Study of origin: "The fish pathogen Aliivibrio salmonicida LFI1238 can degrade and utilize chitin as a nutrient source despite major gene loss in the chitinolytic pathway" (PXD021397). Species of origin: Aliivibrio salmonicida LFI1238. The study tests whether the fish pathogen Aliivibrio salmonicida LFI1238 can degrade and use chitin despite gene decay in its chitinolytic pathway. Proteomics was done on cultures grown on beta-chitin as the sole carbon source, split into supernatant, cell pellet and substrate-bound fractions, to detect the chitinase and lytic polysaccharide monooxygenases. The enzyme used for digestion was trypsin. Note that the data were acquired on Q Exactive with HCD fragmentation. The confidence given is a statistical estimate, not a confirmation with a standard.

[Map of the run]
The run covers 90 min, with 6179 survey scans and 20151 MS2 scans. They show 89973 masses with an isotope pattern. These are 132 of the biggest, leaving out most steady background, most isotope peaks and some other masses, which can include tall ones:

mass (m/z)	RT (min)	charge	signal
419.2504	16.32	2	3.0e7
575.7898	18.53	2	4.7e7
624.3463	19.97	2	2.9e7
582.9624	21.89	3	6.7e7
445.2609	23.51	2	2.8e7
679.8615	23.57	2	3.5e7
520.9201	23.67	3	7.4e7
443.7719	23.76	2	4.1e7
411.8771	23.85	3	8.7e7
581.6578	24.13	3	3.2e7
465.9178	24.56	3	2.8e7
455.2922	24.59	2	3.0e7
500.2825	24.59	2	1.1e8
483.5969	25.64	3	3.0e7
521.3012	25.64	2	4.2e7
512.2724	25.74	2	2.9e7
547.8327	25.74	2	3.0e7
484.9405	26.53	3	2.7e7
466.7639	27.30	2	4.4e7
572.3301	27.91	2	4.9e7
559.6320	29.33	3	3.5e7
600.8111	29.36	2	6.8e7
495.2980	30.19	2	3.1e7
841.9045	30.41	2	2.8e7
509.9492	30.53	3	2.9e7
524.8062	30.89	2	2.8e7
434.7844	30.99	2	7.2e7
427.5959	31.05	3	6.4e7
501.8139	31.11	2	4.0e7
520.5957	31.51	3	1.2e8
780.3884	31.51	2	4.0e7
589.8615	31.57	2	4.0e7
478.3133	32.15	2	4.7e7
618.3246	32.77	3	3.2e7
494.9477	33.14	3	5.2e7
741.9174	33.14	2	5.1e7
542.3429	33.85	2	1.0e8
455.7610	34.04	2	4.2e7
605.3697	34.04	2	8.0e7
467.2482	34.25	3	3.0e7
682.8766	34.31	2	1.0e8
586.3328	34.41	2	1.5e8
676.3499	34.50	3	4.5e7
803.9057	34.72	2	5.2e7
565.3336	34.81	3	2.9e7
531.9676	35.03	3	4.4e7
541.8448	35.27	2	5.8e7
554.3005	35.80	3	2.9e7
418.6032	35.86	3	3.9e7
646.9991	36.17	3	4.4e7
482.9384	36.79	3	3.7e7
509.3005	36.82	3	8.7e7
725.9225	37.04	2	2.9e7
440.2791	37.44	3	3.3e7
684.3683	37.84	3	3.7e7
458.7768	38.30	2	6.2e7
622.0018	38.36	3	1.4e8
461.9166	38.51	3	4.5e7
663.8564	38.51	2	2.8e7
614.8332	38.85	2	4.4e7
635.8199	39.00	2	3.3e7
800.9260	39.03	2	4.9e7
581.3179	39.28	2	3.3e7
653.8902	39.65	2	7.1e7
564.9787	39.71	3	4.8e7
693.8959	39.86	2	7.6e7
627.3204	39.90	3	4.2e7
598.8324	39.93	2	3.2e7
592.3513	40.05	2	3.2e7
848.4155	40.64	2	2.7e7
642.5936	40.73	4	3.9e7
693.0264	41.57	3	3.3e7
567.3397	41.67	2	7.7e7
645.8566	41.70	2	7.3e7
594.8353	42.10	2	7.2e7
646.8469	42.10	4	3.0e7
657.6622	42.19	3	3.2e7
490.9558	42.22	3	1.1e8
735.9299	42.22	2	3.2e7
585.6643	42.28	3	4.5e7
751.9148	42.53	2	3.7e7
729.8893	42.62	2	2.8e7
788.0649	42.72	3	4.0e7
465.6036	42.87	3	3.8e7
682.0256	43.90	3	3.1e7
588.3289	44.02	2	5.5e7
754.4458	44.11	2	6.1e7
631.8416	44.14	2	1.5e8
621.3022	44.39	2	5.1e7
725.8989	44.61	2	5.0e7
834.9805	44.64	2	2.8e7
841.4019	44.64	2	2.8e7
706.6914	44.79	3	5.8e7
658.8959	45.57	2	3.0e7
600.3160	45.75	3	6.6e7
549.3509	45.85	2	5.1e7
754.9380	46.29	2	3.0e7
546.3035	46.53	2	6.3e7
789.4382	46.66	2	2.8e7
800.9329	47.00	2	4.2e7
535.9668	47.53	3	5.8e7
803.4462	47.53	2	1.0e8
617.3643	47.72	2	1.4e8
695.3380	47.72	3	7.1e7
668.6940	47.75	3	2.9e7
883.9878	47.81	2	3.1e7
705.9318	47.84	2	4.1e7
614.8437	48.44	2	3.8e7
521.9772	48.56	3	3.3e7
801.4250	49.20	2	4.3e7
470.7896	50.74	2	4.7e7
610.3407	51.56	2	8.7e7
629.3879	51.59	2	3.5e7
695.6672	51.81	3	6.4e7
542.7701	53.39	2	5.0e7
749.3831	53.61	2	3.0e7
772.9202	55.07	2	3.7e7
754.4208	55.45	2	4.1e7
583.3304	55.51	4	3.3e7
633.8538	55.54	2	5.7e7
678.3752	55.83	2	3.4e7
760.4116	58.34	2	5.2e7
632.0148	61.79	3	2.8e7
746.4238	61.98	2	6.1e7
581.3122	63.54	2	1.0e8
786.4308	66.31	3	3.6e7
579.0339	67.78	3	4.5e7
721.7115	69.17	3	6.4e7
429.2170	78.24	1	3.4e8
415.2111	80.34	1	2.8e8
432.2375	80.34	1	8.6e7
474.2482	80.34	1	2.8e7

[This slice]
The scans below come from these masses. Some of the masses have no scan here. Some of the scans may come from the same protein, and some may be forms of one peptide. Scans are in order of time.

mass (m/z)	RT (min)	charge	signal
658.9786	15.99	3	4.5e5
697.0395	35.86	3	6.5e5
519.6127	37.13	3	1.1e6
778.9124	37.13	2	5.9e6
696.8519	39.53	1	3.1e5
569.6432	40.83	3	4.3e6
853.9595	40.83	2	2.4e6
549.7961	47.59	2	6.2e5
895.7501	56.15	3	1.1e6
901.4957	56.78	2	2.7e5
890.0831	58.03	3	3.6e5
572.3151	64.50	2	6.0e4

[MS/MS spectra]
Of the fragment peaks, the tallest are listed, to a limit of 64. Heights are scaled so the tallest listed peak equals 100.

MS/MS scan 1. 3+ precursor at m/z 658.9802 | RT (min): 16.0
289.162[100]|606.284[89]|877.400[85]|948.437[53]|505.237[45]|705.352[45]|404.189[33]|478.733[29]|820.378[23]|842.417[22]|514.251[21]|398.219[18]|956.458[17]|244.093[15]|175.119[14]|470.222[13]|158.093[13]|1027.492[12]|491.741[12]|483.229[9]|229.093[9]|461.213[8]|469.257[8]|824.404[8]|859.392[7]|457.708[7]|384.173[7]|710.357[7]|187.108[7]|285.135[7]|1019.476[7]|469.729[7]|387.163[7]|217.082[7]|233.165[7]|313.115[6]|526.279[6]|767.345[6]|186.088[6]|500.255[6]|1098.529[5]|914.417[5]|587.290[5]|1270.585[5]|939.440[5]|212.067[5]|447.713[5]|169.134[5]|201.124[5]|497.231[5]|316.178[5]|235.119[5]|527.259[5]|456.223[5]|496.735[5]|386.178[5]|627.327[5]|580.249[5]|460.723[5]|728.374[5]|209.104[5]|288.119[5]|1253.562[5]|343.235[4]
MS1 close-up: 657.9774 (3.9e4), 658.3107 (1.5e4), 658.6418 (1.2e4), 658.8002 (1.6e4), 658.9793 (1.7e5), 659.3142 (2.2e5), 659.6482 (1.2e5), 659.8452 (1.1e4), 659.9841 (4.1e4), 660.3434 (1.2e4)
Peak labels: {"289.162": "y3", "606.284": "y6", "877.400": "y9", "948.437": "y10", "505.237": "y5", "705.352": "y7", "404.189": "y4", "478.733": "b9^2", "820.378": "y8", "842.417": "b8", "514.251": "b10^2", "398.219": "b3", "956.458": "b9", "244.093": "int(AGD)", "175.119": "y1", "470.222": "b9-NH3^2", "158.093": "y1-NH3", "1027.492": "b10", "229.093": "int(NN)", "469.257": "b4", "824.404": "b8-H2O", "859.392": "y9-H2O", "710.357": "b7-H2O", "285.135": "int(FH)", "1019.476": "y11", "469.729": "b9-H2O^2", "387.163": "y4-NH3", "217.082": "int(TN[Deamidated])", "233.165": "a2", "526.279": "b5", "186.088": "int(NA)", "1098.529": "b11", "1270.585": "b13", "939.440": "b9-NH3", "201.124": "int(VT)", "386.178": "y4-H2O", "627.327": "b6", "728.374": "b7", "209.104": "int(HA)", "1253.562": "b13-NH3"}
Suggested sequence: IFHAGTTNNAAGDVTTN[Deamidated]GGR
Assignment confidence: 99%

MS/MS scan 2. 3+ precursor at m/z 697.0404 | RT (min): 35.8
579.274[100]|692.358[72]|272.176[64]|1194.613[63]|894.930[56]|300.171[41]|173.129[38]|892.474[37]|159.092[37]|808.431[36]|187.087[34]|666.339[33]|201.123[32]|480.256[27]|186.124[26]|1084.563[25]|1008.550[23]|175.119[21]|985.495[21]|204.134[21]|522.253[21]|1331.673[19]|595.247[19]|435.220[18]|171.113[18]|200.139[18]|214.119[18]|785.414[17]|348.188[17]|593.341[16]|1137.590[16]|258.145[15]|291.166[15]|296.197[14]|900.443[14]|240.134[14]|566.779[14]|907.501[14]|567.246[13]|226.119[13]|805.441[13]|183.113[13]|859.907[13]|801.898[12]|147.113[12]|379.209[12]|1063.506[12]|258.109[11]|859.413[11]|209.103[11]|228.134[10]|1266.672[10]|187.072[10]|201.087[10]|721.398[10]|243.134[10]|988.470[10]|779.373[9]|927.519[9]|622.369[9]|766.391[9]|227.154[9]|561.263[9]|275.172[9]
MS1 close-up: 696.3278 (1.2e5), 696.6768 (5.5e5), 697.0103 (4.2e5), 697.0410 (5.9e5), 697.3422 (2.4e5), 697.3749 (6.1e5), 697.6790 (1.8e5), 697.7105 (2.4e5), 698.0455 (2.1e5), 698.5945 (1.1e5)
Peak labels: {"579.274": "y7", "692.358": "y8", "892.474": "y10", "186.124": "y2-H2O", "1084.563": "b11", "985.495": "b10", "204.134": "y2", "522.253": "y6", "435.220": "y5", "171.113": "b2", "348.188": "y4", "258.145": "b3", "291.166": "y3", "240.134": "b3-H2O", "805.441": "y9", "147.113": "y1", "1266.672": "b13-H2O", "561.263": "y7-H2O"}
Suggested sequence: GISLEANKGDVISIIGSSGSGK
Assignment confidence: 99%
Likely also present: LWADAEAHGETVSQITGFR (3+, m/z 696.68): y1 175.119, b2 300.171, y3 379.209, y4 480.256, y5 593.341, y6 721.398, y7 808.431, y8 907.501, y9 1008.550, y10 1137.590, y11 1194.613, y12 1331.673

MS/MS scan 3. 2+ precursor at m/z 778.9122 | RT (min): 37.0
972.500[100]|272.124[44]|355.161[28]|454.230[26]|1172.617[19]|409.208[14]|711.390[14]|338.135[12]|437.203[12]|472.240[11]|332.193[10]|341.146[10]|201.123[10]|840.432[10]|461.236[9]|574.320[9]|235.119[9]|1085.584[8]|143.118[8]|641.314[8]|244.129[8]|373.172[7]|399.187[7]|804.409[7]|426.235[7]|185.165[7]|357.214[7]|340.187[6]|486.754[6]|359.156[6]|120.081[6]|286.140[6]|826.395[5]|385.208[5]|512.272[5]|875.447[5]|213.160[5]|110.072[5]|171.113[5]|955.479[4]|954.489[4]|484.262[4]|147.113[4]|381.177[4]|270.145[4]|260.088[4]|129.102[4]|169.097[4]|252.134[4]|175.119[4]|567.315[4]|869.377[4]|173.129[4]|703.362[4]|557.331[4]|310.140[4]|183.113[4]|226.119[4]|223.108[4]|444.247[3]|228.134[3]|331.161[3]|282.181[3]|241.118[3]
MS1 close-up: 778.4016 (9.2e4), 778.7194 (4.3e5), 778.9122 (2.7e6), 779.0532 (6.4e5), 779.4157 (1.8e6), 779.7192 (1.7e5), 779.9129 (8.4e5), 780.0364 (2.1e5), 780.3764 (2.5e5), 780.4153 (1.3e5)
Peak labels: {"972.500": "y9", "272.124": "b3", "454.230": "b5-H2O", "1172.617": "y11", "472.240": "b5", "332.193": "y3", "201.123": "int(IS)", "461.236": "y4", "574.320": "y5", "1085.584": "y10", "641.314": "int(PATELE)", "244.129": "a3", "399.187": "int(PATE)", "804.409": "y7", "185.165": "int(VI-CO)", "357.214": "a4", "486.754": "y9^2", "385.208": "b4", "512.272": "int(PATEL)", "875.447": "y8", "213.160": "int(VI)", "955.479": "y9-NH3", "954.489": "y9-H2O", "147.113": "y1", "270.145": "int(PAT)", "129.102": "y1-H2O", "169.097": "int(PA)", "252.134": "int(PAT-H2O)", "567.315": "b6-H2O", "173.129": "int(IS-CO)", "703.362": "y6", "183.113": "int(IS-H2O)", "444.247": "a5", "282.181": "int(LPA)"}
Suggested sequence: GDVISLPATELEGQK
Assignment confidence: 99%

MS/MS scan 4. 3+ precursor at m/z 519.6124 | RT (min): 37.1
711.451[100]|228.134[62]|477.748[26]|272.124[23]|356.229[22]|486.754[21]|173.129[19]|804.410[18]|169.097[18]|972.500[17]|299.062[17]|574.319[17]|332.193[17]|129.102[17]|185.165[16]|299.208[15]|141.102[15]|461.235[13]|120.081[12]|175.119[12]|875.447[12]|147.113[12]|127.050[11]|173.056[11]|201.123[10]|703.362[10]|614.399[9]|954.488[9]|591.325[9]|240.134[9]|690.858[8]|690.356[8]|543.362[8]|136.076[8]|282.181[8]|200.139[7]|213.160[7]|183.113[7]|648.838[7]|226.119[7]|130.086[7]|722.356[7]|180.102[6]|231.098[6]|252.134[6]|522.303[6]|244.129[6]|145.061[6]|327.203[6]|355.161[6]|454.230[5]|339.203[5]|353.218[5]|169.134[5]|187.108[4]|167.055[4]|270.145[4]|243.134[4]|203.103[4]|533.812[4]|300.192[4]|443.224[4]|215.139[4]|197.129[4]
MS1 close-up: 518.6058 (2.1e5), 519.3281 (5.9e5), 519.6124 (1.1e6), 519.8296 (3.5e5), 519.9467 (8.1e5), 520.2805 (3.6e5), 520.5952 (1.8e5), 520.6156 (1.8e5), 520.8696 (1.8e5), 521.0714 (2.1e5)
Same neutral mass as scan 3, in a different charge state and at about the same time. Shared peaks include scan 3's y3, y4, y5, y6, y7, y8, y9 and y9^2.
Peak labels: {"477.748": "y9-H2O^2", "272.124": "b3", "486.754": "y9^2", "804.410": "y7", "972.500": "y9", "574.319": "y5", "332.193": "y3", "129.102": "y1-H2O", "461.235": "y4", "875.447": "y8", "147.113": "y1", "173.056": "b2", "703.362": "y6", "954.488": "y9-H2O", "282.181": "int(LPA)", "130.086": "y1-NH3", "252.134": "int(PAT-H2O)", "244.129": "a3", "145.061": "a2", "454.230": "b5-H2O", "270.145": "int(PAT)", "300.192": "int(VIS)", "443.224": "y4-H2O"}
Suggested sequence: GDVISLPATELEGQK
Assignment confidence: 99%
Likely also present: GGLVPAAILAR (2+, m/z 519.33): y1 175.119, b3 228.134, b4 327.203, y5 543.362, y6 614.399, y7 711.451

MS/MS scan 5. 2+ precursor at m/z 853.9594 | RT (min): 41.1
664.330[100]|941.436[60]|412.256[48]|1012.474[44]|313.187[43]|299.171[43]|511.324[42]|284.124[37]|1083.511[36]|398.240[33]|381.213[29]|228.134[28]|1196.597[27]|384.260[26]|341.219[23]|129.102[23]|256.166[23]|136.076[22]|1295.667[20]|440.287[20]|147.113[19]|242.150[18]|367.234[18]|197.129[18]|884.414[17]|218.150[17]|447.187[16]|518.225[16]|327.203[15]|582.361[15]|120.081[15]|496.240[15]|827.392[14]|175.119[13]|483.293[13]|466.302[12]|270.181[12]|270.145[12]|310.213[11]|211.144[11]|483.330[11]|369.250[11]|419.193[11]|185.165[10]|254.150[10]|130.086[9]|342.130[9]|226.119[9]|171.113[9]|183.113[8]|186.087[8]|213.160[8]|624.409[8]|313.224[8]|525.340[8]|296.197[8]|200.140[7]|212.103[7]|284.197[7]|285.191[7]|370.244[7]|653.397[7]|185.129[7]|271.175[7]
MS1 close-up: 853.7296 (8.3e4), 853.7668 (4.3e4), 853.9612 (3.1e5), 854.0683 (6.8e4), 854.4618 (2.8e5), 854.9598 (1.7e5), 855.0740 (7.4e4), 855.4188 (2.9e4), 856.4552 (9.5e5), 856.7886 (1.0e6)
Peak labels: {"664.330": "y6", "941.436": "y9", "412.256": "b5", "1012.474": "y10", "313.187": "b4", "511.324": "b6", "284.124": "int(PAD)", "1083.511": "y11", "381.213": "y3", "1196.597": "y12", "384.260": "a5", "341.219": "int(AIGV)", "129.102": "y1-H2O", "256.166": "b3", "136.076": "Imm-Y", "1295.667": "y13", "147.113": "y1", "242.150": "int(AIG)", "884.414": "y8", "218.150": "y2", "447.187": "int(YPAD)", "518.225": "int(PADYA)", "496.240": "y4", "827.392": "y7", "270.181": "int(IGV)", "483.330": "a6", "369.250": "int(IGVV)", "185.165": "int(VL-CO)", "130.086": "y1-NH3", "171.113": "int(IG)", "186.087": "int(AGG)", "213.160": "int(VL)", "624.409": "b7", "200.140": "y2-H2O", "284.197": "int(VLA)", "285.191": "a4", "185.129": "int(AI)"}
Suggested sequence: AAIGVVLAAGGYPADYAK
Assignment confidence: 99%

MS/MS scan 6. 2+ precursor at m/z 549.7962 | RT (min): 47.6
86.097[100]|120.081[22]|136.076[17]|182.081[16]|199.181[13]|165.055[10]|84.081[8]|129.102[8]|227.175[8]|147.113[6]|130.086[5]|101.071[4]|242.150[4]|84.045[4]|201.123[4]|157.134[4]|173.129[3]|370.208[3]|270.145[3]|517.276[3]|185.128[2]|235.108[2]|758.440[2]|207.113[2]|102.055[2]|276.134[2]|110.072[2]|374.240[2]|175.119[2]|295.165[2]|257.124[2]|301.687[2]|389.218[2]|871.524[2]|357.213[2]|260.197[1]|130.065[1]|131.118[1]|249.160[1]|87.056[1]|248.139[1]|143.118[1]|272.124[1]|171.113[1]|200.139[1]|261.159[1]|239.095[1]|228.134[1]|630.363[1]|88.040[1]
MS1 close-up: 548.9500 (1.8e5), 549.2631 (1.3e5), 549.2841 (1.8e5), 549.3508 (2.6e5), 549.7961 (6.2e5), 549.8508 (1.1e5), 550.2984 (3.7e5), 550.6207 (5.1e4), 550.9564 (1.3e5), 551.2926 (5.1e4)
Peak labels: {"86.097": "Imm-L/I", "120.081": "Imm-F", "136.076": "Imm-Y", "182.081": "y1", "101.071": "Imm-Q", "242.150": "b2", "84.045": "Imm-Q-NH3", "201.123": "int(IS)", "173.129": "int(IS-CO)", "370.208": "b3", "517.276": "b4", "276.134": "int(QF)", "295.165": "y2", "257.124": "int(QQ)", "389.218": "int(QFI)", "248.139": "int(QF-CO)", "261.159": "int(FI)", "630.363": "b5"}
Suggested sequence: LQQFISSIY
Assignment confidence: 99%

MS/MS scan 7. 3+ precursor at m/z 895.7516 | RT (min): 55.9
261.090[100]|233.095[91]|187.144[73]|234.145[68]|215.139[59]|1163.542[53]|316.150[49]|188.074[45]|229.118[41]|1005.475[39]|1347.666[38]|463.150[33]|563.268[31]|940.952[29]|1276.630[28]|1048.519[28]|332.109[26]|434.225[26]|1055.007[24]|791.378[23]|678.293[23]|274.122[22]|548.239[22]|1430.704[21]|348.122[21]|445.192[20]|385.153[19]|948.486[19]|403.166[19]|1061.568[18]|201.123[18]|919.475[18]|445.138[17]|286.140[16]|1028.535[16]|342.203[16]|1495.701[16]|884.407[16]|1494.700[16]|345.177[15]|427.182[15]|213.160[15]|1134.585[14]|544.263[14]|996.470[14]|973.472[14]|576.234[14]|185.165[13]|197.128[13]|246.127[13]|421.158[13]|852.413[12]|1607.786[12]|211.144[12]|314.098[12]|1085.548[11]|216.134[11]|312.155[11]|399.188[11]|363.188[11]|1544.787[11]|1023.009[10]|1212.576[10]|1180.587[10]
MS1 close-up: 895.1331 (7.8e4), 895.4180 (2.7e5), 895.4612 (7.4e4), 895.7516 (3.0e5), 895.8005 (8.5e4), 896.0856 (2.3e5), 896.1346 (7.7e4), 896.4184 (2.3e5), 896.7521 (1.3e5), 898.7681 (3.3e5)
Peak labels: {"261.090": "b2", "233.095": "a2", "234.145": "y2", "1163.542": "y10", "316.150": "int(SDL)", "229.118": "int(DL)", "1005.475": "y17^2", "1347.666": "y12", "463.150": "b4", "563.268": "y5", "940.952": "y16^2", "1276.630": "y11", "1048.519": "y9", "332.109": "int(ESD)", "434.225": "y4", "1055.007": "y18^2", "791.378": "y7", "678.293": "y6", "274.122": "int(LC[Carbamidomethyl])", "548.239": "a5", "1430.704": "y13-CH4SO", "348.122": "b3", "445.192": "int(ESDL)", "385.153": "int(ELC[Carbamidomethyl]-H2O)", "403.166": "int(ELC[Carbamidomethyl])", "201.123": "int(DL-CO)", "919.475": "y8", "445.138": "b4-H2O", "342.203": "int(LVE)", "1495.701": "y13+i", "884.407": "y15^2", "1494.700": "y13", "345.177": "y3-H2O", "213.160": "int(LV)", "996.470": "y17-H2O^2", "973.472": "y17-CH4SO^2", "576.234": "b5", "185.165": "int(LV-CO)", "246.127": "int(LC[Carbamidomethyl]-CO)", "421.158": "int(C[Carbamidomethyl]LM[Oxidation])", "852.413": "y15-CH4SO^2", "1607.786": "y14", "314.098": "int(ESD-H2O)", "216.134": "y2-H2O", "363.188": "y3", "1023.009": "y18-CH4SO^2", "1212.576": "y21^2", "1180.587": "y21-CH4SO^2"}
Suggested sequence: MESDLVELC[Carbamidomethyl]LM[Oxidation]AIDEKLDEAESK with an M+1 precursor
Assignment confidence: 99%

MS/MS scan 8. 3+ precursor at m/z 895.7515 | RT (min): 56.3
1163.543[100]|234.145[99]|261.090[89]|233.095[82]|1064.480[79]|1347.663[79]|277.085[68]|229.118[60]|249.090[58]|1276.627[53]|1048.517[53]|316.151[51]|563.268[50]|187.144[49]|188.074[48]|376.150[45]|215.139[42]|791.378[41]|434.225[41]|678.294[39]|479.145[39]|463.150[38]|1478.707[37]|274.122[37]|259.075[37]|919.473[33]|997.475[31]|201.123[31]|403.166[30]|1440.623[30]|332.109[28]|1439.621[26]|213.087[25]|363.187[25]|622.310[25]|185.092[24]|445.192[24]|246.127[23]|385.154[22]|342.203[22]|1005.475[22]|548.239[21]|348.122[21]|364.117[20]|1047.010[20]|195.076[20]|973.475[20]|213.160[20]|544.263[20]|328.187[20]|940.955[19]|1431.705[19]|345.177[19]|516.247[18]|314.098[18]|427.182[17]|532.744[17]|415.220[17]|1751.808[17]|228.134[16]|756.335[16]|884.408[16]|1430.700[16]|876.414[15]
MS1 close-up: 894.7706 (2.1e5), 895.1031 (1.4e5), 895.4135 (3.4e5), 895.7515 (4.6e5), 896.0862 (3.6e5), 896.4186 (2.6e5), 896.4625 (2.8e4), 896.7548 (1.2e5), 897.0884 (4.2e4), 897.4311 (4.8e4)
Peak labels: {"1163.543": "y10", "234.145": "y2", "1347.663": "y12", "277.085": "b2", "229.118": "int(DL)", "249.090": "a2", "1276.627": "y11", "1048.517": "y9", "316.151": "int(SDL)", "563.268": "y5", "791.378": "y7", "434.225": "y4", "678.294": "y6", "479.145": "b4", "1478.707": "y13", "274.122": "int(LC[Carbamidomethyl])", "259.075": "b2-H2O", "919.473": "y8", "997.475": "y17^2", "201.123": "int(DL-CO)", "403.166": "int(ELC[Carbamidomethyl])", "332.109": "int(ESD)", "213.087": "b2-CH4SO", "363.187": "y3", "445.192": "int(ESDL)", "246.127": "int(LC[Carbamidomethyl]-CO)", "385.154": "int(ELC[Carbamidomethyl]-H2O)", "342.203": "int(LVE)", "364.117": "b3", "1047.010": "y18^2", "213.160": "int(LV)", "328.187": "int(DLV)", "345.177": "y3-H2O", "516.247": "y9-NH3^2", "314.098": "int(ESD-H2O)", "415.220": "int(SDLV)", "1751.808": "y15", "876.414": "y15^2"}
Suggested sequence: M[Oxidation]ESDLVELC[Carbamidomethyl]LMAIDEKLDEAESK with an M+1 precursor
Assignment confidence: 98%

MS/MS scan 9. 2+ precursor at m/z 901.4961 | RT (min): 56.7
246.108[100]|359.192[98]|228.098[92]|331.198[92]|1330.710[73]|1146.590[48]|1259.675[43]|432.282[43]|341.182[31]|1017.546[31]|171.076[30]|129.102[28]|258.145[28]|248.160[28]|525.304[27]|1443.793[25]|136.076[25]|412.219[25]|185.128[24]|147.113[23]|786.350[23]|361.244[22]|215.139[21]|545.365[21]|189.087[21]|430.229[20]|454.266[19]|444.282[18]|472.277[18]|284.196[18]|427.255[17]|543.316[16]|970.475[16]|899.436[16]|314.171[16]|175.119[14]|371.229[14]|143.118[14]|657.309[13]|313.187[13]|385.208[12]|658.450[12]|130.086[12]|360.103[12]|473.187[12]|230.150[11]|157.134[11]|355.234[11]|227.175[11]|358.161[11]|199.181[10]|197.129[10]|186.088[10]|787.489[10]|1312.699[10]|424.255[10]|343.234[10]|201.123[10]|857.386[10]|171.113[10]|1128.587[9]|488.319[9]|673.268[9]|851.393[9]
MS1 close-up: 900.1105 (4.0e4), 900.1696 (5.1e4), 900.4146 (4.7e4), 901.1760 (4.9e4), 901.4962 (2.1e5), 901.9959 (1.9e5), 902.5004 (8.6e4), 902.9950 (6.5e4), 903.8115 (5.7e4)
Peak labels: {"246.108": "b3", "359.192": "b4", "228.098": "b3-H2O", "331.198": "a4", "1330.710": "y12", "1146.590": "y10", "1259.675": "y11", "432.282": "y4", "341.182": "b4-H2O", "1017.546": "y9", "171.076": "b2-H2O", "129.102": "y1-H2O", "258.145": "int(SGL)", "248.160": "y2", "525.304": "b6-H2O", "1443.793": "y13", "185.128": "int(IA)", "147.113": "y1", "361.244": "y3", "215.139": "int(LT)", "545.365": "y5", "189.087": "b2", "454.266": "b5-H2O", "444.282": "a5", "472.277": "b5", "284.196": "int(GLI)", "427.255": "int(IALE)", "543.316": "b6", "314.171": "int(ALE)", "371.229": "int(SGLI)", "143.118": "int(GL-CO)", "658.450": "y6", "130.086": "y1-NH3", "360.103": "int(EDD)", "473.187": "int(LEDD)", "230.150": "y2-H2O", "157.134": "int(IA-CO)", "355.234": "int(GLIA)", "227.175": "int(LI)", "358.161": "int(LED)", "199.181": "int(LI-CO)", "197.129": "int(LT-H2O)", "787.489": "y7", "1312.699": "y12-H2O", "343.234": "y3-H2O", "171.113": "int(GL)", "1128.587": "y10-H2O"}
Suggested sequence: TSGLIALEDDELLALTK
Assignment confidence: 99%

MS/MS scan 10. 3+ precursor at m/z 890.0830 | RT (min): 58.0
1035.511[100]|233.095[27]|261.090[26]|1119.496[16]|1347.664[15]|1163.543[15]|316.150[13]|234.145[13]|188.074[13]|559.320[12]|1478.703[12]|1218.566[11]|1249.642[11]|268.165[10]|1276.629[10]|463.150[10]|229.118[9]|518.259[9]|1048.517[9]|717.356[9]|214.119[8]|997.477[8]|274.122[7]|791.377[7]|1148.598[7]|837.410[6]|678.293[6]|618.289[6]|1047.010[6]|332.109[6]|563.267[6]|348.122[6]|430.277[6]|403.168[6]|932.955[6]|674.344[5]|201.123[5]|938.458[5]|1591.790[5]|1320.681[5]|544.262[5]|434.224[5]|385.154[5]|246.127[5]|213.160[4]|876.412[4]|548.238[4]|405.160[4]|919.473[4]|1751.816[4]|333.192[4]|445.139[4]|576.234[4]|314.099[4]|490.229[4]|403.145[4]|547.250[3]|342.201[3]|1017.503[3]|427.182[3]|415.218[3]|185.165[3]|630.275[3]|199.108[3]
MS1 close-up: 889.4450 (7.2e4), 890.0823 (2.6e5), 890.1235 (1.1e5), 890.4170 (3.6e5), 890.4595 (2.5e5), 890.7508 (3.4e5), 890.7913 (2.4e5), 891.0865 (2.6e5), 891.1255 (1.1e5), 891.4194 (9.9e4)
Peak labels: {"233.095": "a2", "261.090": "b2", "1347.664": "y12", "1163.543": "y10", "316.150": "int(SDL)", "234.145": "y2", "1478.703": "y13", "1276.629": "y11", "463.150": "b4", "1048.517": "y9", "997.477": "y17^2", "791.377": "y7", "678.293": "y6", "1047.010": "y18^2", "332.109": "int(ESD)", "563.267": "y5", "348.122": "b3", "932.955": "y16^2", "1591.790": "y14", "434.224": "y4", "876.412": "y15^2", "548.238": "a5", "405.160": "int(C[Carbamidomethyl]LM)", "919.473": "y8", "1751.816": "y15", "445.139": "b4-H2O", "576.234": "b5", "314.099": "int(ESD-H2O)", "342.201": "int(LVE)", "415.218": "int(SDLV)"}
Suggested sequence: MESDLVELC[Carbamidomethyl]LMAIDEKLDEAESK
Assignment confidence: 99%

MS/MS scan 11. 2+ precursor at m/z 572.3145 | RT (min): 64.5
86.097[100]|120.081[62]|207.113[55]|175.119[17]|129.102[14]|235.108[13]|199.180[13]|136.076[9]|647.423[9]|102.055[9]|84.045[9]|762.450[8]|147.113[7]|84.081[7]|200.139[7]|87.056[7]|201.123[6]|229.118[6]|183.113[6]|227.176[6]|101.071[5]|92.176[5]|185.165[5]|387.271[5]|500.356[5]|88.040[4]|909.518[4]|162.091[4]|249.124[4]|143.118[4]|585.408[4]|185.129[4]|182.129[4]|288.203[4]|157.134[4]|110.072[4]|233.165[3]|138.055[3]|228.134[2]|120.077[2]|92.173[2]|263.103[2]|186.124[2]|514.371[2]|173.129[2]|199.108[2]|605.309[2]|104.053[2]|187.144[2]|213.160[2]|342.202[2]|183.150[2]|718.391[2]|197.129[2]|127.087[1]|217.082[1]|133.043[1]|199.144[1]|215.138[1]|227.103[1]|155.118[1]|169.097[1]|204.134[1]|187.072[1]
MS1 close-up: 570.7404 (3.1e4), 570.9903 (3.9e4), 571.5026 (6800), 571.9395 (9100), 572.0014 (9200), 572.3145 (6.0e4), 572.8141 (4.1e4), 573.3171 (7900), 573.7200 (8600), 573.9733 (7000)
Peak labels: {"86.097": "Imm-L/I", "120.081": "Imm-F", "207.113": "a2", "175.119": "y1", "235.108": "b2", "647.423": "y5", "762.450": "y6", "185.165": "int(LV-CO)", "387.271": "y3", "500.356": "y4", "88.040": "Imm-D", "909.518": "y7", "288.203": "y2", "263.103": "int(FD)", "213.160": "int(LV)"}
Suggested sequence: SFFDFLVLR
Assignment confidence: 99%

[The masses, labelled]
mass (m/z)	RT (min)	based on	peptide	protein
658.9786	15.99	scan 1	IFHAGTTNNAAGDVTTN[Deamidated]GGR	purD
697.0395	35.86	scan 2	GISLEANKGDVISIIGSSGSGK	aotP
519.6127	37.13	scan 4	GDVISLPATELEGQK	purD
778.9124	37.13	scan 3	GDVISLPATELEGQK	purD
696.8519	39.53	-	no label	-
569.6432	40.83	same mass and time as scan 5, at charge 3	AAIGVVLAAGGYPADYAK	purD
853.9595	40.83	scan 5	AAIGVVLAAGGYPADYAK	purD
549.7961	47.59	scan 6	LQQFISSIY	aotP
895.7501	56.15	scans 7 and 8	MESDLVELC[Carbamidomethyl]LM[Oxidation]AIDEKLDEAESK with an M+1 precursor	purD
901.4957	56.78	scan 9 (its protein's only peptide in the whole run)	TSGLIALEDDELLALTK	HTH-type transcriptional regulator, tetR-family (B6EPH2) (rests on one peptide)
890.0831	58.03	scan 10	MESDLVELC[Carbamidomethyl]LMAIDEKLDEAESK	purD
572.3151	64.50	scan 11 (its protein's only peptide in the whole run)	SFFDFLVLR	xerC (rests on one peptide)

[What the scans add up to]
- Scans 1, 3, 4, 5, 7, 8 and 10: 4 peptides of Phosphoribosylamine--glycine ligase (purD, B6ENA9). These scans cover residues 303-325 and 330-382 of its 430 residues.
- Scans 2 and 6: 2 peptides of Arginine/ornithine periplasmic binding protein-dependent transporter, ATP-binding component (aotP, B6EH60). These scans cover residues 24-45 and 248-256 of its 256 residues.